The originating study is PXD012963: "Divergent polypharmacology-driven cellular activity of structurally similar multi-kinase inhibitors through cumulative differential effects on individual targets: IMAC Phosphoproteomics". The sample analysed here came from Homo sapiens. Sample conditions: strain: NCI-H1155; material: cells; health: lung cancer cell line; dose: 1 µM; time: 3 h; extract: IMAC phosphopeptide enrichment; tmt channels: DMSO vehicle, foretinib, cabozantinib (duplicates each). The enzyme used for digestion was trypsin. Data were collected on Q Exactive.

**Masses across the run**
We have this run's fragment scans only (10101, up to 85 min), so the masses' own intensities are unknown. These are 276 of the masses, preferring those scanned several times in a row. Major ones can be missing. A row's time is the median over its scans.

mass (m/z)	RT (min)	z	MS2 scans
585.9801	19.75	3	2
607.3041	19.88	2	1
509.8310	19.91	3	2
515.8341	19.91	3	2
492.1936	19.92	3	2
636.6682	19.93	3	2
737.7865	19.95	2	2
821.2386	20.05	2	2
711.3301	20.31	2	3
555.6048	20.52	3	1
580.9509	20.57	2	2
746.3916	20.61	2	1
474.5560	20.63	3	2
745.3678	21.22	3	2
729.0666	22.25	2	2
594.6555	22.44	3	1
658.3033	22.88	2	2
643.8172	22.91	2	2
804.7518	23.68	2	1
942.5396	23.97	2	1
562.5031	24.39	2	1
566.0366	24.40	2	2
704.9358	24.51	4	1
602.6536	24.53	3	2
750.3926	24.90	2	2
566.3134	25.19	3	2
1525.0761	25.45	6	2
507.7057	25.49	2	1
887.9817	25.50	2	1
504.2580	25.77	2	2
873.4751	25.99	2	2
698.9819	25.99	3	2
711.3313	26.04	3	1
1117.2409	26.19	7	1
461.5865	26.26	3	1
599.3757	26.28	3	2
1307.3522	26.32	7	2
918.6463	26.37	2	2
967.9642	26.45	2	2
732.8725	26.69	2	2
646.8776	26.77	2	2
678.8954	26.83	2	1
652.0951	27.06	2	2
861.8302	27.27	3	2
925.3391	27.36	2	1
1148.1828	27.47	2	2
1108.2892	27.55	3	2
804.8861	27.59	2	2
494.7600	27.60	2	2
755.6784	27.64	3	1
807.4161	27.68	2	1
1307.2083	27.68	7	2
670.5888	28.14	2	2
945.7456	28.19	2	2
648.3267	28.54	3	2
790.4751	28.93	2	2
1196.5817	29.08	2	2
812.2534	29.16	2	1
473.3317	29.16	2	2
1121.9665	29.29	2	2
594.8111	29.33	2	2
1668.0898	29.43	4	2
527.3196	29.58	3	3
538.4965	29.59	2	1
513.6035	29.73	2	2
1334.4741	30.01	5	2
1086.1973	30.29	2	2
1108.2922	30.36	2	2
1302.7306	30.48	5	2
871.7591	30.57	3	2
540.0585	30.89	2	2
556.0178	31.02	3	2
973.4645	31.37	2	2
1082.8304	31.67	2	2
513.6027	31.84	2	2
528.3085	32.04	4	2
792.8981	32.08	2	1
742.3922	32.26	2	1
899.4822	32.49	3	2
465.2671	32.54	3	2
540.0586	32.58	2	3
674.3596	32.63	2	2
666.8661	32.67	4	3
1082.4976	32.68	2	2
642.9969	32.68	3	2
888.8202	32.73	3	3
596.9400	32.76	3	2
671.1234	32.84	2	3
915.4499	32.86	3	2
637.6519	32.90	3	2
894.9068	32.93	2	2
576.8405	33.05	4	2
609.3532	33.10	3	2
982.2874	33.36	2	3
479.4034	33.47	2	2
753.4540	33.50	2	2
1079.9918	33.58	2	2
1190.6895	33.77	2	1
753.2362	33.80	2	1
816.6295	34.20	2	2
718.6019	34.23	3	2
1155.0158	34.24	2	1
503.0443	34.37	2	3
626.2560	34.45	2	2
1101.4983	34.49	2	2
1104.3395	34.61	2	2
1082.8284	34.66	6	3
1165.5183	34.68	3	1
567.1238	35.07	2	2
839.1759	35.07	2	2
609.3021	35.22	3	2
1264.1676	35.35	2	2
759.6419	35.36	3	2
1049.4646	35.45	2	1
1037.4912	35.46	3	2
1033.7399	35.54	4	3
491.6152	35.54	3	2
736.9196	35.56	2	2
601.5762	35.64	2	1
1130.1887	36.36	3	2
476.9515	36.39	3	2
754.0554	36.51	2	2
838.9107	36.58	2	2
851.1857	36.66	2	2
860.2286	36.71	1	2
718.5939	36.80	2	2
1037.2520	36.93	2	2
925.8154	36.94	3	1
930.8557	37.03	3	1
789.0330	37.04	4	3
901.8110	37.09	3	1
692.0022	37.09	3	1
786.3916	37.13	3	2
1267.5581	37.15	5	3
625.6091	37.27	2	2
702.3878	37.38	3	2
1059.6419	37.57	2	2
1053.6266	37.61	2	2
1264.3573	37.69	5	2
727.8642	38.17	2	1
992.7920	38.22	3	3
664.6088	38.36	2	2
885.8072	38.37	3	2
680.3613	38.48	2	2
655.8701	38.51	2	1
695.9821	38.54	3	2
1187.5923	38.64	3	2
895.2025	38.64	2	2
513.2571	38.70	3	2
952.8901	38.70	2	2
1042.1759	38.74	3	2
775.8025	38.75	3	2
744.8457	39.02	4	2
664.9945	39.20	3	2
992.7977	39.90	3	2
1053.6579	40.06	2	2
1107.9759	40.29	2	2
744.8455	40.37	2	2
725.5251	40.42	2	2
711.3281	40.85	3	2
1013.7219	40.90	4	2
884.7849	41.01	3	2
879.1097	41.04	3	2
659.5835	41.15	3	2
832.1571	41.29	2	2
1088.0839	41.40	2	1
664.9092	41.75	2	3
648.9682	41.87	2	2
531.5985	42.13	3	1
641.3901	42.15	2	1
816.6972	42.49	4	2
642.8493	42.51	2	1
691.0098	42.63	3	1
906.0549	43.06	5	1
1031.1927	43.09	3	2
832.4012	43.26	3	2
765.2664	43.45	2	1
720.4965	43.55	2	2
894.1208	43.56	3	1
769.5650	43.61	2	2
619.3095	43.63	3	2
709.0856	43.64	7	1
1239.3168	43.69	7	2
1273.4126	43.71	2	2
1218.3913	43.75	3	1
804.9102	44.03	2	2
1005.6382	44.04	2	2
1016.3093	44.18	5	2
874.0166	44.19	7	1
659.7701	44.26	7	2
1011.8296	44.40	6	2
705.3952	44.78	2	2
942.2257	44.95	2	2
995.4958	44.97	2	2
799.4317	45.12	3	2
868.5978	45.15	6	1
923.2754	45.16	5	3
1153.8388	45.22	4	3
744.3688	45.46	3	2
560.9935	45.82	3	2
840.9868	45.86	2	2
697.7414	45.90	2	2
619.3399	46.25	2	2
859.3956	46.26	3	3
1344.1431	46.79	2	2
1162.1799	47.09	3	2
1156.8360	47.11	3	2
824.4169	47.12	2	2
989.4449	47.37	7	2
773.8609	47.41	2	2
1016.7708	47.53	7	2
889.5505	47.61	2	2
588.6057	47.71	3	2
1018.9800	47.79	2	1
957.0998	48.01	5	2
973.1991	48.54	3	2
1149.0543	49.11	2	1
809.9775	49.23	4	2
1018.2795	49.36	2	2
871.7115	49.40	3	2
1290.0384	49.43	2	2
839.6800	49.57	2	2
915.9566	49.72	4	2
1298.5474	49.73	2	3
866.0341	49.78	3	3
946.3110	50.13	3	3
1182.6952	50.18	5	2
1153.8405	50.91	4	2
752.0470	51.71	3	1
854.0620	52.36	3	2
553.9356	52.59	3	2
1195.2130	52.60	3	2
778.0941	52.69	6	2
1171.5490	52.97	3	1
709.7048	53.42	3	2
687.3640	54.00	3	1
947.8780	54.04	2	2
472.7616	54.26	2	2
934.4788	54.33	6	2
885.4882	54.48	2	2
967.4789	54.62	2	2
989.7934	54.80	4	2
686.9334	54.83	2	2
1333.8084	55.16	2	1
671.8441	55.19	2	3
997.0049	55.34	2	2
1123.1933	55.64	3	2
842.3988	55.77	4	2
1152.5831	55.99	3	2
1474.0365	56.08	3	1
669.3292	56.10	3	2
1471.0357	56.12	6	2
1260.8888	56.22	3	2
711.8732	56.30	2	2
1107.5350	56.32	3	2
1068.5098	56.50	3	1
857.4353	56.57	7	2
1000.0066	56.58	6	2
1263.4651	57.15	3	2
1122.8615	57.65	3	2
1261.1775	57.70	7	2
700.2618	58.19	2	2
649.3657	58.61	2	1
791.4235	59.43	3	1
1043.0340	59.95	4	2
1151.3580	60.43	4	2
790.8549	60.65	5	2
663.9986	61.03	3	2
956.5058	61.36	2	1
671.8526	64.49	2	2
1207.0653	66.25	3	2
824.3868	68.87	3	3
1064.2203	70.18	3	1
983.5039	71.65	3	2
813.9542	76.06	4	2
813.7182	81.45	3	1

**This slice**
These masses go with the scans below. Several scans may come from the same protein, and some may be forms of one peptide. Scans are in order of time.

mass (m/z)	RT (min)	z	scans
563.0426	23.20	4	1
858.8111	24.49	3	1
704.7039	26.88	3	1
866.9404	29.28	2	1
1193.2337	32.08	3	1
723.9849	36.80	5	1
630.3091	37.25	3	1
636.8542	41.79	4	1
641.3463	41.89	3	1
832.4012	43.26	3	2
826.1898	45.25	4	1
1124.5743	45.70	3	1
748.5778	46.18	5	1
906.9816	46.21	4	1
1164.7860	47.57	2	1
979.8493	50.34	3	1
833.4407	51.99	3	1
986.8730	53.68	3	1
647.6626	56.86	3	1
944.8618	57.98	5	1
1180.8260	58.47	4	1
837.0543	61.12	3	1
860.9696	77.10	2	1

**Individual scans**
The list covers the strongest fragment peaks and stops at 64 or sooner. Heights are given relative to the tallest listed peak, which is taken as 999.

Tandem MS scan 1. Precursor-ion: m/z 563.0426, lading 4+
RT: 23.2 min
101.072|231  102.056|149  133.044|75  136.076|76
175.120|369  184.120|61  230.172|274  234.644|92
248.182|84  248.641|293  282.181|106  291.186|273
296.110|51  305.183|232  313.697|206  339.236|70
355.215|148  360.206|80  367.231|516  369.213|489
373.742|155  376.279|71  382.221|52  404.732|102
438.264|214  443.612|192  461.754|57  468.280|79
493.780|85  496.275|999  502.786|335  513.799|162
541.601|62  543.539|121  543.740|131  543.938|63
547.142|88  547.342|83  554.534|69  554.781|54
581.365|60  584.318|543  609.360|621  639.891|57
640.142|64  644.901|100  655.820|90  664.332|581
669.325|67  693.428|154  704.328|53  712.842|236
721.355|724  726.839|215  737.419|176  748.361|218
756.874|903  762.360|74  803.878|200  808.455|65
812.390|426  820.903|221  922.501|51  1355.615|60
Proposed peptide: [TMT6plex]-HELQANC[Carbamidomethyl]YEEVK[TMT6plex]DR [high, 99%]
Source protein: Cofilin-1 (CFL1, P23528)
Fragment matches:
496.275	b2
756.874	y10^2
721.355	y9^2
609.360	b3
664.332	y8^2
584.318	y7^2
367.231	b1
369.213	b4^2
812.390	y11-17^2
175.120	y1
502.786	y6^2
248.641	b2^2
230.172	whole tag
712.842	y9-17^2
305.183	b3^2
101.072	imm. Q
820.903	y11^2
748.361	y10-17^2
438.264	y5^2
737.419	b4
373.742	y4^2
102.056	imm. E
404.732	b5^2
655.820	y8-17^2
493.780	y6-18^2
360.206	b4-18^2
468.280	a2
136.076	imm. Y
133.044	imm. C(cam)
339.236	a1
808.455	b5
184.120	b1^2
581.365	a3
461.754	b6^2
922.501	b6

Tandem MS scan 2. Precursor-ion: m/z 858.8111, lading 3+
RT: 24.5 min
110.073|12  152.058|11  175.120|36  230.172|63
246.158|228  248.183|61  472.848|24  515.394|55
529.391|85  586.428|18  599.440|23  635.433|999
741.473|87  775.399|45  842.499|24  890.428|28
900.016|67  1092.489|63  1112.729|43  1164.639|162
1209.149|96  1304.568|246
Proposed peptide: [TMT6plex]-K[TMT6plex]K[TMT6plex]IPDPDSDDVSEVDAR via the M+1 peak [high, 99%]
Source protein: SWI/SNF-related matrix-associated actin-dependent regulator of chromatin subfamily A member 4 (SMARCA4, P51532)
Fragment matches:
635.433	b5^2
1304.568	y12
246.158	y2
1164.639	b15^2
741.473	b7^2
529.391	b3^2
900.016	b10^2
1092.489	y10
230.172	whole tag
775.399	y7
175.120	y1
890.428	y8
842.499	b9^2
472.848	b2^2

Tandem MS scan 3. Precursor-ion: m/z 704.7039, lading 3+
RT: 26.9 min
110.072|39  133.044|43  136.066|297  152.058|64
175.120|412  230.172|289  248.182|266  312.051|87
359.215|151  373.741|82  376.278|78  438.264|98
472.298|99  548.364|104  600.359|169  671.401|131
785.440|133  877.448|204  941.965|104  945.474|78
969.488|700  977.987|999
Against scan 1, the neutral mass is about 137.05 Da lighter. Recurring here: scan 1's y1, y4^2 and y5^2. Shifted by that mass: that scan's b2 to 359.215 (b1 here), b3 to 472.298 (b2 here), b4 to 600.359 (b3 here), b5 to 671.401 (b4 here), b6 to 785.440 (b5 here).
Proposed peptide: [TMT6plex]-ELQANC[Carbamidomethyl]YEEVK[TMT6plex]DR [high, 99%]
Source protein: Cofilin-1 (CFL1, P23528)
Fragment matches:
969.488	b12^2
175.120	y1
230.172	whole tag
877.448	y12^2
600.359	b3
359.215	b1
785.440	b5
671.401	b4
472.298	b2
438.264	y5^2
373.741	y4^2
945.474	b6
133.044	imm. C(cam)

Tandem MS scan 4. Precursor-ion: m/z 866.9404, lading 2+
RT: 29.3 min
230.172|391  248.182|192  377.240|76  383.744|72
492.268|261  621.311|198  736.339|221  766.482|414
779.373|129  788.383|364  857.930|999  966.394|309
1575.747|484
Proposed peptide: [TMT6plex]-FDEDDDK[TMT6plex]SFR via the M+1 peak [high, 99%]
Source protein: Liprin-alpha-1 (PPFIA1, Q13136)
Fragment matches:
857.930	parent-17^2
766.482	y4
230.172	whole tag
966.394	b6
492.268	b2
736.339	b4
621.311	b3
377.240	b1

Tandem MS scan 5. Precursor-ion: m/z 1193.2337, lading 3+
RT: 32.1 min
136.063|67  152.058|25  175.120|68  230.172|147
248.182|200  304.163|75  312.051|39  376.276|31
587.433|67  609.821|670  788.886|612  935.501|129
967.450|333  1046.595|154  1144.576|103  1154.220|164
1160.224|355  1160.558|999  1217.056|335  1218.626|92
Proposed peptide: [TMT6plex]-K[TMT6plex]SS[Phospho]TSDWPTDNQDGWDGK[TMT6plex]QENEER via the M+1 peak [very low, 35%] or [TMT6plex]-K[TMT6plex]S[Phospho]STSDWPTDNQDGWDGK[TMT6plex]QENEER via the M+1 peak [very low, 30%] or [TMT6plex]-K[TMT6plex]SSTS[Phospho]DWPTDNQDGWDGK[TMT6plex]QENEER via the M+1 peak [very low, 15%] or [TMT6plex]-K[TMT6plex]SST[Phospho]SDWPTDNQDGWDGK[TMT6plex]QENEER via the M+1 peak [very low, 10%]
The doubt is over which residue is modified.
Source protein: Histone acetyltransferase KAT6A (KAT6A, Q92794)
Fragment matches (first sequence):
1160.558	parent-98^3+i
609.821	y8^2
788.886	y11^2
1160.224	parent-98^3
1217.056	y18^2
967.450	y14^2
1046.595	b6-98
230.172	whole tag
1144.576	b6
1218.626	y8
304.163	y2
175.120	y1
587.433	b1

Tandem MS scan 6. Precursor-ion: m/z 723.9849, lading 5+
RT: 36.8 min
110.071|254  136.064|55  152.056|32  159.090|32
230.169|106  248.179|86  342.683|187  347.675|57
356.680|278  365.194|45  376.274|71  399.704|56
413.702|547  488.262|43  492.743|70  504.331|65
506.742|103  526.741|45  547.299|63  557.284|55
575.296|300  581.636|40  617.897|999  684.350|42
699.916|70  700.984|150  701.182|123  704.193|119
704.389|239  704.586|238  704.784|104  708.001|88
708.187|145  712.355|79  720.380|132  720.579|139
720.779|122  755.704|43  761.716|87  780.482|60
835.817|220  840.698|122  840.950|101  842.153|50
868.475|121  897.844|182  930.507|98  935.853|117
Proposed peptide: [TMT6plex]-GGSGSHNWGTVK[TMT6plex]DELTES[Phospho]PK[TMT6plex]YIQK[TMT6plex] via the M+1 peak [medium, 80%] or [TMT6plex]-GGSGSHNWGT[Phospho]VK[TMT6plex]DELTESPK[TMT6plex]YIQK[TMT6plex] via the M+1 peak [very low, 5%] or [TMT6plex]-GGSGSHNWGTVK[TMT6plex]DELT[Phospho]ESPK[TMT6plex]YIQK[TMT6plex] via the M+1 peak [very low, 5%]
The doubt is over which residue is modified.
Source protein: SERPINE1 mRNA-binding protein 1 (SERBP1, Q8NC51)
Fragment matches (first sequence):
617.897	y6^2
413.702	b7^2
575.296	b5
356.680	b6^2
110.071	imm. H
704.389	parent-98^5+i
704.586	parent-98^5+2i
720.579	parent-17^5+i
720.380	parent-17^5
720.779	parent-17^5+2i
868.475	y16^3
704.193	parent-98^5
230.169	whole tag
704.784	parent-98^5+3i
506.742	b8^2
930.507	y17^3
712.355	b6
376.274	y1
504.331	y2
547.299	a5
780.482	y4
347.675	b6-18^2
557.284	b5-18
526.741	b9-17^2
488.262	b4
159.090	imm. W

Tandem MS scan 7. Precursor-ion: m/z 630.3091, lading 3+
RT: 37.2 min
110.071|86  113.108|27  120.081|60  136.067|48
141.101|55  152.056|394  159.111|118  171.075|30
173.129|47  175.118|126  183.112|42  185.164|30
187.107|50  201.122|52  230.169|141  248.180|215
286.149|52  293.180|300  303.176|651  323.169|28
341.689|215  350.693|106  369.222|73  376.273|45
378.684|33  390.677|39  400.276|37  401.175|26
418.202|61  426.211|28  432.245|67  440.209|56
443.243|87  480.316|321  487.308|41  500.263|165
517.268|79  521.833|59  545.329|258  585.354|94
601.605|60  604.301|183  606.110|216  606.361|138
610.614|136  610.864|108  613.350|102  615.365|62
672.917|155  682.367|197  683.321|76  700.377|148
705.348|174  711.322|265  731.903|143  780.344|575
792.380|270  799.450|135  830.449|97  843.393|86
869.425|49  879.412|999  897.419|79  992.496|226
Proposed peptide: [TMT6plex]-SGS[Phospho]GISVISSTSVDQR [medium, 70%] or [TMT6plex]-S[Phospho]GSGISVISSTSVDQR [very low, 25%]
The doubt is over which residue is modified.
Source protein: Intersectin-1 (ITSN1, Q15811)
Fragment matches (first sequence):
879.412	y8
303.176	y2
780.344	b6-18
792.380	y7
711.322	b5
992.496	y9
604.301	y5
705.348	y6
500.263	b4-98
700.377	b6-98
230.169	whole tag
799.450	b7-98
175.118	y1
159.111	int SV-28
613.350	b5-98
443.243	b3-98
897.419	b7
517.268	y4
418.202	y3
440.209	y8^2
286.149	y2-17
201.122	int IS
187.107	int SV
869.425	a7
173.129	int IS-28
183.112	int IS-18
401.175	y3-17

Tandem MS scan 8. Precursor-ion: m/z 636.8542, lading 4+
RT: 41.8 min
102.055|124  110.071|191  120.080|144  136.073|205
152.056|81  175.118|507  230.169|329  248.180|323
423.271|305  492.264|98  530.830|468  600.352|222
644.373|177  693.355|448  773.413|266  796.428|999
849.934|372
Proposed peptide: [TMT6plex]-EQLLEREEEIAELK[TMT6plex]AER via the M+1 peak [fairly high, 90%]
Source protein: Liprin-alpha-1 (PPFIA1, Q13136) (or a close relative)
Fragment matches:
175.118	y1
693.355	b9^2
849.934	b12^2
230.169	whole tag
423.271	y5^2
773.413	y11^2
600.352	b3
644.373	y9^2
102.055	imm. E

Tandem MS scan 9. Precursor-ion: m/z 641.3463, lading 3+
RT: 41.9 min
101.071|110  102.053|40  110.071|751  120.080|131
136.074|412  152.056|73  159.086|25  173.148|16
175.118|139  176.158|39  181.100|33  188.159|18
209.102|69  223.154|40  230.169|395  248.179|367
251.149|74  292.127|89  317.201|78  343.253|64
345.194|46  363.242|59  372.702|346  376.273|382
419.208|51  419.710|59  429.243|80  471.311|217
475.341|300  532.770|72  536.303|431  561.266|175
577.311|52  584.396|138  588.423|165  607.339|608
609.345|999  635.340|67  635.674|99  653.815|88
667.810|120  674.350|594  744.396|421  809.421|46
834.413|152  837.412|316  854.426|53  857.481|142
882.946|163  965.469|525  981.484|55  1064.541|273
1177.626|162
Proposed peptide: [TMT6plex]-SPYQEFTDHLVK[TMT6plex] [high, 98%]
Source protein: Small ribosomal subunit protein uS5 (RPS2, P15880)
Fragment matches:
110.071	imm. H
536.303	y7-17^2
136.074	imm. Y
230.169	whole tag
376.273	y1
475.341	y2
588.423	y3
834.413	b5
120.080	imm. F
667.810	b9^2
101.071	imm. Q
635.674	parent-17^3
292.127	int YQ
317.201	b1
251.149	int HL
635.340	parent-18^3
363.242	y4^2
981.484	b6
577.311	b3
102.053	imm. E
223.154	int HL-28
Another precursor seems to contribute: [TMT6plex]-DSELYQVLHAC[Carbamidomethyl]K[TMT6plex] [z=3] - b3 561.266, y3 607.339, b4 674.350, y4 744.396, b5 837.412, y5 857.481, b6 965.469, b7 1064.541, b8 1177.626

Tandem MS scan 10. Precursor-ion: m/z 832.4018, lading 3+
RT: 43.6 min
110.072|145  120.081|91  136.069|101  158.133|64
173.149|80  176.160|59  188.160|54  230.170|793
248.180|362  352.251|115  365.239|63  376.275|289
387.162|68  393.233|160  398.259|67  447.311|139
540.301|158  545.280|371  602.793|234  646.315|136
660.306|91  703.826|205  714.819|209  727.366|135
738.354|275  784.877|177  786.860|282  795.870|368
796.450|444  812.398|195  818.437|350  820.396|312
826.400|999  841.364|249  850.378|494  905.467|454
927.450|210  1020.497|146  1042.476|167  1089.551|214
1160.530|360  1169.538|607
Proposed peptide: [TMT6plex]-YFLHDDRDDGVDYWAK[TMT6plex] + a sodium ion in place of a proton (+21.982 Da) (site open) [fairly high, 90%]
Source protein: Bcl-2-associated transcription factor 1 (BCLAF1, Q9NYF8)
Fragment matches:
826.400	parent-18^3
230.170	whole tag
850.378	b12^2
905.467	b5
796.450	y4
545.280	y7^2
795.870	y11^2
376.275	y1
786.860	y11-18^2
738.354	y10^2
602.793	y8^2
1089.551	y7
703.826	b9^2
393.233	b1
540.301	b2
1020.497	b6
110.072	imm. H
447.311	y2
646.315	b8^2
120.081	imm. F
660.306	y9^2
387.162	int DDR
365.239	a1

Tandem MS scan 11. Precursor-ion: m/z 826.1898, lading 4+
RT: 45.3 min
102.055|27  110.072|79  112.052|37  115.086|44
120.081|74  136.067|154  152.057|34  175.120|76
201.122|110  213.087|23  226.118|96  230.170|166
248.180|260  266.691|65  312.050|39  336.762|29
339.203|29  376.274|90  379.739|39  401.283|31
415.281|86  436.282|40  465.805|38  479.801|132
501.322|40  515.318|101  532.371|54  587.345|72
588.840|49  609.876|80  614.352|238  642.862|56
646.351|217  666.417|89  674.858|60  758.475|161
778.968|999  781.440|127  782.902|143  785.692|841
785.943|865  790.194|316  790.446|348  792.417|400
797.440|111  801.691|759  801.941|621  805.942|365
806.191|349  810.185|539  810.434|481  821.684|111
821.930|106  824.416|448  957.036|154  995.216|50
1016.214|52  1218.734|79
Proposed peptide: [TMT6plex]-K[TMT6plex]IEEAM[Oxidation]DGSET[Phospho]PQLFTVLPEK[TMT6plex]R [fairly high, 95%]
Source protein: Splicing factor 3B subunit 2 (SF3B2, Q13435)
Fragment matches:
778.968	y11^2
801.691	parent-98^4
801.941	parent-98^4+i
810.185	parent-64^4
810.434	parent-64^4+i
824.416	b11-98^2
646.351	b7^2
230.170	whole tag
758.475	y4
957.036	y15-98^2
782.902	b10^2
479.801	b4^2
821.684	parent-18^4
821.930	parent-17^4
515.318	b5^2
666.417	y9^2
415.281	b3^2
609.876	y8^2
1218.734	y8
175.120	y1
120.081	imm. F
266.691	y2^2
674.858	b8^2
532.371	y2
588.840	b6^2
436.282	y5^2
379.739	y4^2
339.203	int PQL
102.055	imm. E

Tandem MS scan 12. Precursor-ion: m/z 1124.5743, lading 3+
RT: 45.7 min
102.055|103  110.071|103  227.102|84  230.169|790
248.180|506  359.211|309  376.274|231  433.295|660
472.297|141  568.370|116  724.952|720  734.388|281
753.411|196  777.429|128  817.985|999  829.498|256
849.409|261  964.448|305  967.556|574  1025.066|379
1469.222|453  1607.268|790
Proposed peptide: [TMT6plex]-EIFDDDLEDDALDADEK[TMT6plex]GK[TMT6plex]DGK[TMT6plex] via the M+2 peak [high, 99%]
Source protein: DNA polymerase alpha catalytic subunit (POLA1, P09884)
Fragment matches:
817.985	y9^2
230.169	whole tag
724.952	y7^2
433.295	y2
967.556	y12^2
1469.222	b20^2
1025.066	y13^2
359.211	b1
964.448	b6
734.388	b4
849.409	b5
376.274	y1
472.297	b2
102.055	imm. E

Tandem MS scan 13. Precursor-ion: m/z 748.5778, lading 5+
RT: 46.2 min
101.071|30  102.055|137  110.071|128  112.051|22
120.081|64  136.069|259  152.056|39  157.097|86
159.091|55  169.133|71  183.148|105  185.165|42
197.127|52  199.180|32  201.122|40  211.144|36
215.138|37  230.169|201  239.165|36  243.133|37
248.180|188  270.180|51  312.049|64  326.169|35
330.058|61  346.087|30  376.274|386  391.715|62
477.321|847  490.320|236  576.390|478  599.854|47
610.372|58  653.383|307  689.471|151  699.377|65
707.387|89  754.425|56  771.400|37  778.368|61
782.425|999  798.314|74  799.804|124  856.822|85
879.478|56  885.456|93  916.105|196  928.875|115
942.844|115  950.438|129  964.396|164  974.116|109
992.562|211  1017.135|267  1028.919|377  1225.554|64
Proposed peptide: [TMT6plex]-FLYEPLPVESHLDHC[Carbamidomethyl]MHDHFNAEIVTK[TMT6plex] via the M+2 peak [medium, 80%] or [TMT6plex]-FLYEPLPVESHLDHC[Carbamidomethyl]MHDHFN[Deamidated]AEIVTK[TMT6plex] via the M+1 peak [very low, 15%]
A deamidated peptide is hard to tell from a heavier isotope of the unmodified one.
Source protein: U5 small nuclear ribonucleoprotein 200 kDa helicase (SNRNP200, O75643)
Fragment matches (first sequence):
782.425	b4
477.321	y2
576.390	y3
376.274	y1
653.383	b3
490.320	b2
992.562	b6
230.169	whole tag
689.471	y4
102.055	imm. E
110.071	imm. H
183.148	int PL-28
169.133	int PV-28
120.081	imm. F
778.368	y17^3
879.478	b5
754.425	a4
197.127	int PV
201.122	int VT
243.133	int EI
215.138	int EI-28
239.165	y2^2
211.144	int PL
326.169	int PVE

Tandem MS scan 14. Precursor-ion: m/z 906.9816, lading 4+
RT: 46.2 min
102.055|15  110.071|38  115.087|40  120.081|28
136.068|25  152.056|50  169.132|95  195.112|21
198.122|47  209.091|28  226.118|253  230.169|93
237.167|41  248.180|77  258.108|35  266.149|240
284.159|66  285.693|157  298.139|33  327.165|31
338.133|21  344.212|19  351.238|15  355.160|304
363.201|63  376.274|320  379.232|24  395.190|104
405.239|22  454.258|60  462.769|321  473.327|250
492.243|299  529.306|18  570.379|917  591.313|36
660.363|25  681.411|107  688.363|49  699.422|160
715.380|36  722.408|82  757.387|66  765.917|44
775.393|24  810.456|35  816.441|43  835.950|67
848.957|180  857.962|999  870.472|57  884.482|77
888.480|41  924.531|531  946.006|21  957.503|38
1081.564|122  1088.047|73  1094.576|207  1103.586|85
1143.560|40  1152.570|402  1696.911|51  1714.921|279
Proposed peptide: [TMT6plex]-NLEELEEK[TMT6plex]STT[Phospho]PPPAEPVSLPQEPPK[TMT6plex] via the M+1 peak [fairly high, 90%] or [TMT6plex]-NLEELEEK[TMT6plex]ST[Phospho]TPPPAEPVSLPQEPPK[TMT6plex] via the M+1 peak [very low, 5%]
The doubt is over which residue is modified.
Source protein: Ras GTPase-activating protein-binding protein 2 (G3BP2, Q9UN86)
Fragment matches (first sequence):
857.962	b11-98^2
570.379	y3
924.531	y6
1152.570	b16^2
462.769	y6^2
376.274	y1
355.160	int PQE
492.243	int PPPAE
1714.921	b11-98
226.118	int PQ
473.327	y2
266.149	int PPA
699.422	y4
285.693	y3^2
681.411	y4-18
395.190	int PPAE
230.169	whole tag
1103.586	b16-98^2
722.408	b8^2
1088.047	b15^2
284.159	int PVS
363.201	int PPPA
454.258	y6-17^2
198.122	int PQ-28
765.917	b9^2
816.441	b10^2
237.167	y2^2
1143.560	b16-18^2
957.503	b6
591.313	int PPAEPV
715.380	b4
258.108	int QE
810.456	b5-18
298.139	int PAE
405.239	y5-18^2
195.112	int PP
344.212	b1
102.055	imm. E

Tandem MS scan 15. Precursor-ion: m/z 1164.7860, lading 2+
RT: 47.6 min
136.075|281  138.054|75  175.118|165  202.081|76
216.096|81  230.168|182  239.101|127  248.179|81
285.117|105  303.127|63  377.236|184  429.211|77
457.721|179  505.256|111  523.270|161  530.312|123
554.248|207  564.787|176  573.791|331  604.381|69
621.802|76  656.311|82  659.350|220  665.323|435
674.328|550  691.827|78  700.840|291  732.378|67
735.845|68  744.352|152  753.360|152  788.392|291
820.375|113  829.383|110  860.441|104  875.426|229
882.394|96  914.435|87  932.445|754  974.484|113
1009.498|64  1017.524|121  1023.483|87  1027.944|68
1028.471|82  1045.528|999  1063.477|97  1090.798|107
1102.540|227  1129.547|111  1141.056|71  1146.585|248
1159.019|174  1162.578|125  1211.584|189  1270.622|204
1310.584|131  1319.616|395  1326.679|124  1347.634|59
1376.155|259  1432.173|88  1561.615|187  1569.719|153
Proposed peptide: no confident match

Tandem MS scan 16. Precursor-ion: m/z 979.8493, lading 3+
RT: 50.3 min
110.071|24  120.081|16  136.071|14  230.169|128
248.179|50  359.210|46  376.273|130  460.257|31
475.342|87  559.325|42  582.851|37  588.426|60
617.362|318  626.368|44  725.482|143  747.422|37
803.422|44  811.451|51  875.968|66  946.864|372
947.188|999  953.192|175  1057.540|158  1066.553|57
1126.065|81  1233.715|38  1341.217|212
Proposed peptide: [TMT6plex]-ETVFTK[TMT6plex]S[Phospho]PYQEFTDHLVK[TMT6plex] via the M+1 peak [high, 98%]
Source protein: Small ribosomal subunit protein uS5 (RPS2, P15880)
Fragment matches:
617.362	b7-98^2
1057.540	b14-98^2
725.482	y4
376.273	y1
230.169	whole tag
475.342	y2
1126.065	b15-98^2
875.968	b11-98^2
588.426	y3
811.451	b10-98^2
359.210	b1
803.422	y11^2
559.325	b3
1233.715	b7-98
747.422	b9-98^2
582.851	b6^2
460.257	b2
110.071	imm. H
120.081	imm. F

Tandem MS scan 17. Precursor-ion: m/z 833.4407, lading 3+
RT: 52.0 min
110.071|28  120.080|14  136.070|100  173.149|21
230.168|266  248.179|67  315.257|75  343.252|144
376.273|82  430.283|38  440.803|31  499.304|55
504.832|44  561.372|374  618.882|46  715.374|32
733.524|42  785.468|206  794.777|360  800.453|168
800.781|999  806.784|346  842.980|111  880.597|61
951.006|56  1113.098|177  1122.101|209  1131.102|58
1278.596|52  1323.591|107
Proposed peptide: [TMT6plex]-LSS[Phospho]TDDGYIDLQFK[TMT6plex]K[TMT6plex] via the M+1 peak [fairly high, 90%] or [TMT6plex]-LSST[Phospho]DDGYIDLQFK[TMT6plex]K[TMT6plex] via the M+1 peak [very low, 5%]
The doubt is over which residue is modified.
Source protein: Transmembrane protein 230 (TMEM230, Q96A57)
Fragment matches (first sequence):
800.781	parent-98^3+i
561.372	y5^2
230.168	whole tag
785.468	y9^2
800.453	parent-98^3
343.252	b1
842.980	y10^2
376.273	y1
315.257	a1
880.597	y3
499.304	b3-98
1278.596	b10-98
618.882	y6^2
504.832	y4^2
733.524	y2
430.283	b2
715.374	b5-98
440.803	y3^2
120.080	imm. F

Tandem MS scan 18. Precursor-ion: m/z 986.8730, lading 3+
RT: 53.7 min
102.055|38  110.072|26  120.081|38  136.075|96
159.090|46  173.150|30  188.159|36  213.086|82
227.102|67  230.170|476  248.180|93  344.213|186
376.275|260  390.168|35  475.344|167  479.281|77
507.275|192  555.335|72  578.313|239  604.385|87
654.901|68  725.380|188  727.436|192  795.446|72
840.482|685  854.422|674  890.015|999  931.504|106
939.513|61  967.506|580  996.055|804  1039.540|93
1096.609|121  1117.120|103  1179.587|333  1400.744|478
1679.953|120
Proposed peptide: [TMT6plex]-NYAFEIPDVPEK[TMT6plex]SEYLEVK[TMT6plex] via the M+1 peak [high, 99%]
Source protein: DNA polymerase alpha catalytic subunit (POLA1, P09884)
Fragment matches:
890.015	y11^2
996.055	y13^2
840.482	y10^2
854.422	b5
967.506	b6
230.170	whole tag
1179.587	b8
376.275	y1
578.313	b3
507.275	b2
727.436	y8^2
725.380	b4
344.213	b1
475.344	y2
1096.609	y7
1679.953	y10
931.504	b12^2
1117.120	y15^2
136.075	imm. Y
1039.540	b14^2
604.385	y3
213.086	int PD
479.281	a2
227.102	int PE
939.513	a6
120.081	imm. F
102.055	imm. E

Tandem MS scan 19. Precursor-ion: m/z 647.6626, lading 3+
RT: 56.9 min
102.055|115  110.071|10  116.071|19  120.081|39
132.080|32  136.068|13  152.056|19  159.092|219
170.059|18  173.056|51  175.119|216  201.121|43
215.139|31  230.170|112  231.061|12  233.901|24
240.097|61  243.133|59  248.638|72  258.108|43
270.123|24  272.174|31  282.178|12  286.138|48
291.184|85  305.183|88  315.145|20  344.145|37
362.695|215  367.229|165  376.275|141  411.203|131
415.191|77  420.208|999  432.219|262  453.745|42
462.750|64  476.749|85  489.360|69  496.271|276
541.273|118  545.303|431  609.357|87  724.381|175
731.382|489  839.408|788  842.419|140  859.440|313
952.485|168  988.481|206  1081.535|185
Proposed peptide: [TMT6plex]-GDQPPDIEY[Phospho]QIK[TMT6plex] [high, 99%]
Source protein: Dynamin-2 (DNM2, P50570)
Fragment matches:
839.408	b6
1081.535	b8
724.381	b5
952.485	b7
376.275	y1
102.055	imm. E
230.170	whole tag
489.360	y2

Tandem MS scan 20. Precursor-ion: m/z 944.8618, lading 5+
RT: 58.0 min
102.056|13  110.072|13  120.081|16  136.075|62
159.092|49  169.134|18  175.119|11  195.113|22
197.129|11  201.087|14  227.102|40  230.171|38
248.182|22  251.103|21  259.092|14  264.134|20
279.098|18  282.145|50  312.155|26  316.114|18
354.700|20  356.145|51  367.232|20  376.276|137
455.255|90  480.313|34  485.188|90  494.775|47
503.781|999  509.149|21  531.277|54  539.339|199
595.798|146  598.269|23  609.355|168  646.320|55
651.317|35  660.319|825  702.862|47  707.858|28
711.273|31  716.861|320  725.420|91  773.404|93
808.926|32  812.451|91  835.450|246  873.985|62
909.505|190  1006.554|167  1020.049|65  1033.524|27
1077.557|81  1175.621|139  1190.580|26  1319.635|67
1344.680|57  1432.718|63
Proposed peptide: [TMT6plex]-HLEPEPEEEIIAEDYDDDPVDYEATRLEGLPPSWYK[TMT6plex] via the M+2 peak [high, 99%]
Source protein: Polyglutamine-binding protein 1 (PQBP1, O60828)
Fragment matches:
503.781	y6^2
660.319	b9^2
716.861	b10^2
835.450	b5
539.339	y2
909.505	y5
609.355	b3
1006.554	y6
595.798	b8^2
1175.621	y18^2
376.276	y1
773.404	b11^2
725.420	y3
812.451	y4
485.188	int EPEE
455.255	y5^2
1077.557	y16^2
1319.635	b9
1020.049	y15^2
1432.718	b10
136.075	imm. Y
873.985	y13^2
531.277	b7^2
356.145	int EPE
282.145	int PPS
159.092	imm. W
494.775	y6-18^2
227.102	int EP
230.171	whole tag
651.317	b9-18^2
480.313	b2
808.926	b12^2
707.858	b10-18^2
1190.580	b8
312.155	int DPV
598.269	int PEEEI
195.113	int PP
509.149	int DYDD
251.103	int DY-28
354.700	y3-17^2
367.232	b1
264.134	int PPS-18
316.114	int AED
169.134	int PV-28
279.098	int DY
201.087	int AE
259.092	int EE
102.056	imm. E
110.072	imm. H
197.129	int PV

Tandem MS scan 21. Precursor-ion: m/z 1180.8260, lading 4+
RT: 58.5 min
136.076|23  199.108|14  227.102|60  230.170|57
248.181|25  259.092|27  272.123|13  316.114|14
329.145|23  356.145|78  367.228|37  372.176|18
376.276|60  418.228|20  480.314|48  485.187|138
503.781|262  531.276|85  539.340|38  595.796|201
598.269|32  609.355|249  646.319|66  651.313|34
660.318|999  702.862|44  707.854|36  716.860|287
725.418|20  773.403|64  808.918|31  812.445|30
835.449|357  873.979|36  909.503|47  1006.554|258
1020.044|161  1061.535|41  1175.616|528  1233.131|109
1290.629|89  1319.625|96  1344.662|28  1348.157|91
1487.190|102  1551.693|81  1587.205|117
Proposed peptide: [TMT6plex]-HLEPEPEEEIIAEDYDDDPVDYEATRLEGLPPSWYK[TMT6plex] via the M+2 peak [high, 99%]
Source protein: Polyglutamine-binding protein 1 (PQBP1, O60828)
Fragment matches:
660.318	b9^2
1175.616	y18^2
835.449	b5
716.860	b10^2
503.781	y6^2
1006.554	y6
609.355	b3
595.796	b8^2
1020.044	y15^2
485.187	int EPEE
1233.131	y19^2
1487.190	y23^2
1319.625	b9
1348.157	y21^2
1290.629	y20^2
531.276	b7^2
356.145	int EPE
773.403	b11^2
376.276	y1
227.102	int EP
230.170	whole tag
480.314	b2
909.503	y5
1061.535	b7
539.340	y2
367.228	b1
707.854	b10-18^2
651.313	b9-18^2
598.269	int PEEEI
808.918	b12^2
812.445	y4
259.092	int EE
136.076	imm. Y
418.228	b5^2
725.418	y3
372.176	int EEI
316.114	int AED
199.108	int EP-28

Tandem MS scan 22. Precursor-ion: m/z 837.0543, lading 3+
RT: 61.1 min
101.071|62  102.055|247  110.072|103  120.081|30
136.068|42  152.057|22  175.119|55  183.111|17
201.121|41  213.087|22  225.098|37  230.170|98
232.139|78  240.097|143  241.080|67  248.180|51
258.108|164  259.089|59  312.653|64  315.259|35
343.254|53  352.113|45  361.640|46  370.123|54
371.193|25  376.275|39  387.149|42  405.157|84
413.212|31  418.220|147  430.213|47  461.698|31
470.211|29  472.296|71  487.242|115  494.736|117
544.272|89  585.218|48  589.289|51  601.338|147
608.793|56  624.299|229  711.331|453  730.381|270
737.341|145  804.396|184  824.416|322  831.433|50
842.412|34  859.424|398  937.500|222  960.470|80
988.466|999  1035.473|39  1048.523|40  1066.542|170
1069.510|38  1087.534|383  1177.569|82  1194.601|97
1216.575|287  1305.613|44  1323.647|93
Proposed peptide: [TMT6plex]-IEEEEEVEQELLSHS[Phospho]WGR via the M+1 peak [high, 99%]
Source protein: Inactive tyrosine-protein kinase PRAG1 (PRAG1, Q86YV5)
Fragment matches:
988.466	b6
711.331	y6-98
859.424	b5
1087.534	b7
824.416	y7-98
1216.575	b8
730.381	b4
102.055	imm. E
624.299	y5-98
937.500	y8-98
1066.542	y9-98
258.108	int EQ
418.220	y3
601.338	b3
240.097	int EQ-18
487.242	y4-98
110.072	imm. H
230.170	whole tag
1194.601	y10-98
1323.647	y11-98
405.157	y6^2
960.470	a6
232.139	y2
472.296	b2
312.653	y5-98^2
101.071	imm. Q
175.119	y1
343.254	b1
831.433	a5
585.218	y4
361.640	y5^2
387.149	int EQE
201.121	int LS
1035.473	y8
225.098	int SH
315.259	a1
461.698	y7^2
371.193	int QEL
183.111	int LS-18

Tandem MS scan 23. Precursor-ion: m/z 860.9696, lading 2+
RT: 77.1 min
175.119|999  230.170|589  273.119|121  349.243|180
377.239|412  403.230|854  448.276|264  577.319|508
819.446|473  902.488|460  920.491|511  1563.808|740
Proposed peptide: [TMT6plex]-FAELETILGDIDR [high, 99%]
Source protein: Crooked neck-like protein 1 (CRNKL1, Q9BZJ0)
Fragment matches:
175.119	y1
403.230	y3
230.170	whole tag
920.491	b6
577.319	b3
819.446	b5
902.488	y8
377.239	b1
448.276	b2
349.243	a1
273.119	y2-17

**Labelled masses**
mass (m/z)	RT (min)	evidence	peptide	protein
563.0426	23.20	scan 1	[TMT6plex]-HELQANC[Carbamidomethyl]YEEVK[TMT6plex]DR	CFL1
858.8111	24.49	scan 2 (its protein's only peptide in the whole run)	[TMT6plex]-K[TMT6plex]K[TMT6plex]IPDPDSDDVSEVDAR via the M+1 peak	SMARCA4 (rests on one peptide)
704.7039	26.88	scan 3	[TMT6plex]-ELQANC[Carbamidomethyl]YEEVK[TMT6plex]DR	CFL1
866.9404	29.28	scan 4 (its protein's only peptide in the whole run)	[TMT6plex]-FDEDDDK[TMT6plex]SFR via the M+1 peak	PPFIA1 (rests on one peptide)
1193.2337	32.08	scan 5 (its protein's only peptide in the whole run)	[TMT6plex]-K[TMT6plex]SS[Phospho]TSDWPTDNQDGWDGK[TMT6plex]QENEER via the M+1 peak (site uncertain)	KAT6A (rests on one peptide)
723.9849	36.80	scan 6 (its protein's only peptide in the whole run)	[TMT6plex]-GGSGSHNWGTVK[TMT6plex]DELTES[Phospho]PK[TMT6plex]YIQK[TMT6plex] via the M+1 peak (site uncertain)	SERBP1 (rests on one peptide)
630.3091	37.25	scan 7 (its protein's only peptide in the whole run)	[TMT6plex]-SGS[Phospho]GISVISSTSVDQR (site uncertain)	ITSN1 (rests on one peptide)
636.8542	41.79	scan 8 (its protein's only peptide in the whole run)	[TMT6plex]-EQLLEREEEIAELK[TMT6plex]AER via the M+1 peak	PPFIA1 (or a close relative) (rests on one peptide)
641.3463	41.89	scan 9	[TMT6plex]-SPYQEFTDHLVK[TMT6plex]	RPS2
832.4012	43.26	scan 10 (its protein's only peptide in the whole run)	[TMT6plex]-YFLHDDRDDGVDYWAK[TMT6plex], carrying a sodium ion in place of a proton (+21.982 Da) at an undetermined site	BCLAF1 (rests on one peptide)
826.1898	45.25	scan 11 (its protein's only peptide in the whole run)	[TMT6plex]-K[TMT6plex]IEEAM[Oxidation]DGSET[Phospho]PQLFTVLPEK[TMT6plex]R	SF3B2 (rests on one peptide)
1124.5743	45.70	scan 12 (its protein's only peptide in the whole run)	[TMT6plex]-EIFDDDLEDDALDADEK[TMT6plex]GK[TMT6plex]DGK[TMT6plex] via the M+2 peak	POLA1 (rests on one peptide)
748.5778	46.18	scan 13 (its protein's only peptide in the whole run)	[TMT6plex]-FLYEPLPVESHLDHC[Carbamidomethyl]MHDHFNAEIVTK[TMT6plex] via the M+2 peak (uncertain)	SNRNP200 (rests on one peptide)
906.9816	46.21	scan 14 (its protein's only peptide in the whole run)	[TMT6plex]-NLEELEEK[TMT6plex]STT[Phospho]PPPAEPVSLPQEPPK[TMT6plex] via the M+1 peak (site uncertain)	G3BP2 (rests on one peptide)
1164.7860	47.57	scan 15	no label	-
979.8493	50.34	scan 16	[TMT6plex]-ETVFTK[TMT6plex]S[Phospho]PYQEFTDHLVK[TMT6plex] via the M+1 peak	RPS2
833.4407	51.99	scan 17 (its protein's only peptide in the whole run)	[TMT6plex]-LSS[Phospho]TDDGYIDLQFK[TMT6plex]K[TMT6plex] via the M+1 peak (site uncertain)	TMEM230 (rests on one peptide)
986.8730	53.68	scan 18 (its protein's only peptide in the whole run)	[TMT6plex]-NYAFEIPDVPEK[TMT6plex]SEYLEVK[TMT6plex] via the M+1 peak	POLA1 (rests on one peptide)
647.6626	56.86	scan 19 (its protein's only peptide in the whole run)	[TMT6plex]-GDQPPDIEY[Phospho]QIK[TMT6plex]	DNM2 (rests on one peptide)
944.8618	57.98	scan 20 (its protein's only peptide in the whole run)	[TMT6plex]-HLEPEPEEEIIAEDYDDDPVDYEATRLEGLPPSWYK[TMT6plex] via the M+2 peak	PQBP1 (rests on one peptide)
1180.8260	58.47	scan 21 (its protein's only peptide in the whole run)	[TMT6plex]-HLEPEPEEEIIAEDYDDDPVDYEATRLEGLPPSWYK[TMT6plex] via the M+2 peak	PQBP1 (rests on one peptide)
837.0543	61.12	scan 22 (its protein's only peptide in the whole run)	[TMT6plex]-IEEEEEVEQELLSHS[Phospho]WGR via the M+1 peak	PRAG1 (rests on one peptide)
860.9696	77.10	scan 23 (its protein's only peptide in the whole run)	[TMT6plex]-FAELETILGDIDR	CRNKL1 (rests on one peptide)

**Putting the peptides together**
- Scans 1 and 3: 2 peptides of Cofilin-1 (CFL1, P23528). These scans cover residues 133-146 of its 166 residues.
- Scans 4 and 8: 2 peptides of Liprin-alpha-1 (PPFIA1, Q13136). These scans cover residues 102-118 and 1126-1135 of its 1202 residues. 1 of the peptides could also come from a close relative.
- Scans 9 and 16: 2 peptides of Small ribosomal subunit protein uS5 (RPS2, P15880). These scans cover residues 258-275 of its 293 residues.
- Scans 12 and 18: 2 peptides of DNA polymerase alpha catalytic subunit (POLA1, P09884). These scans cover residues 93-114 and 438-456 of its 1462 residues.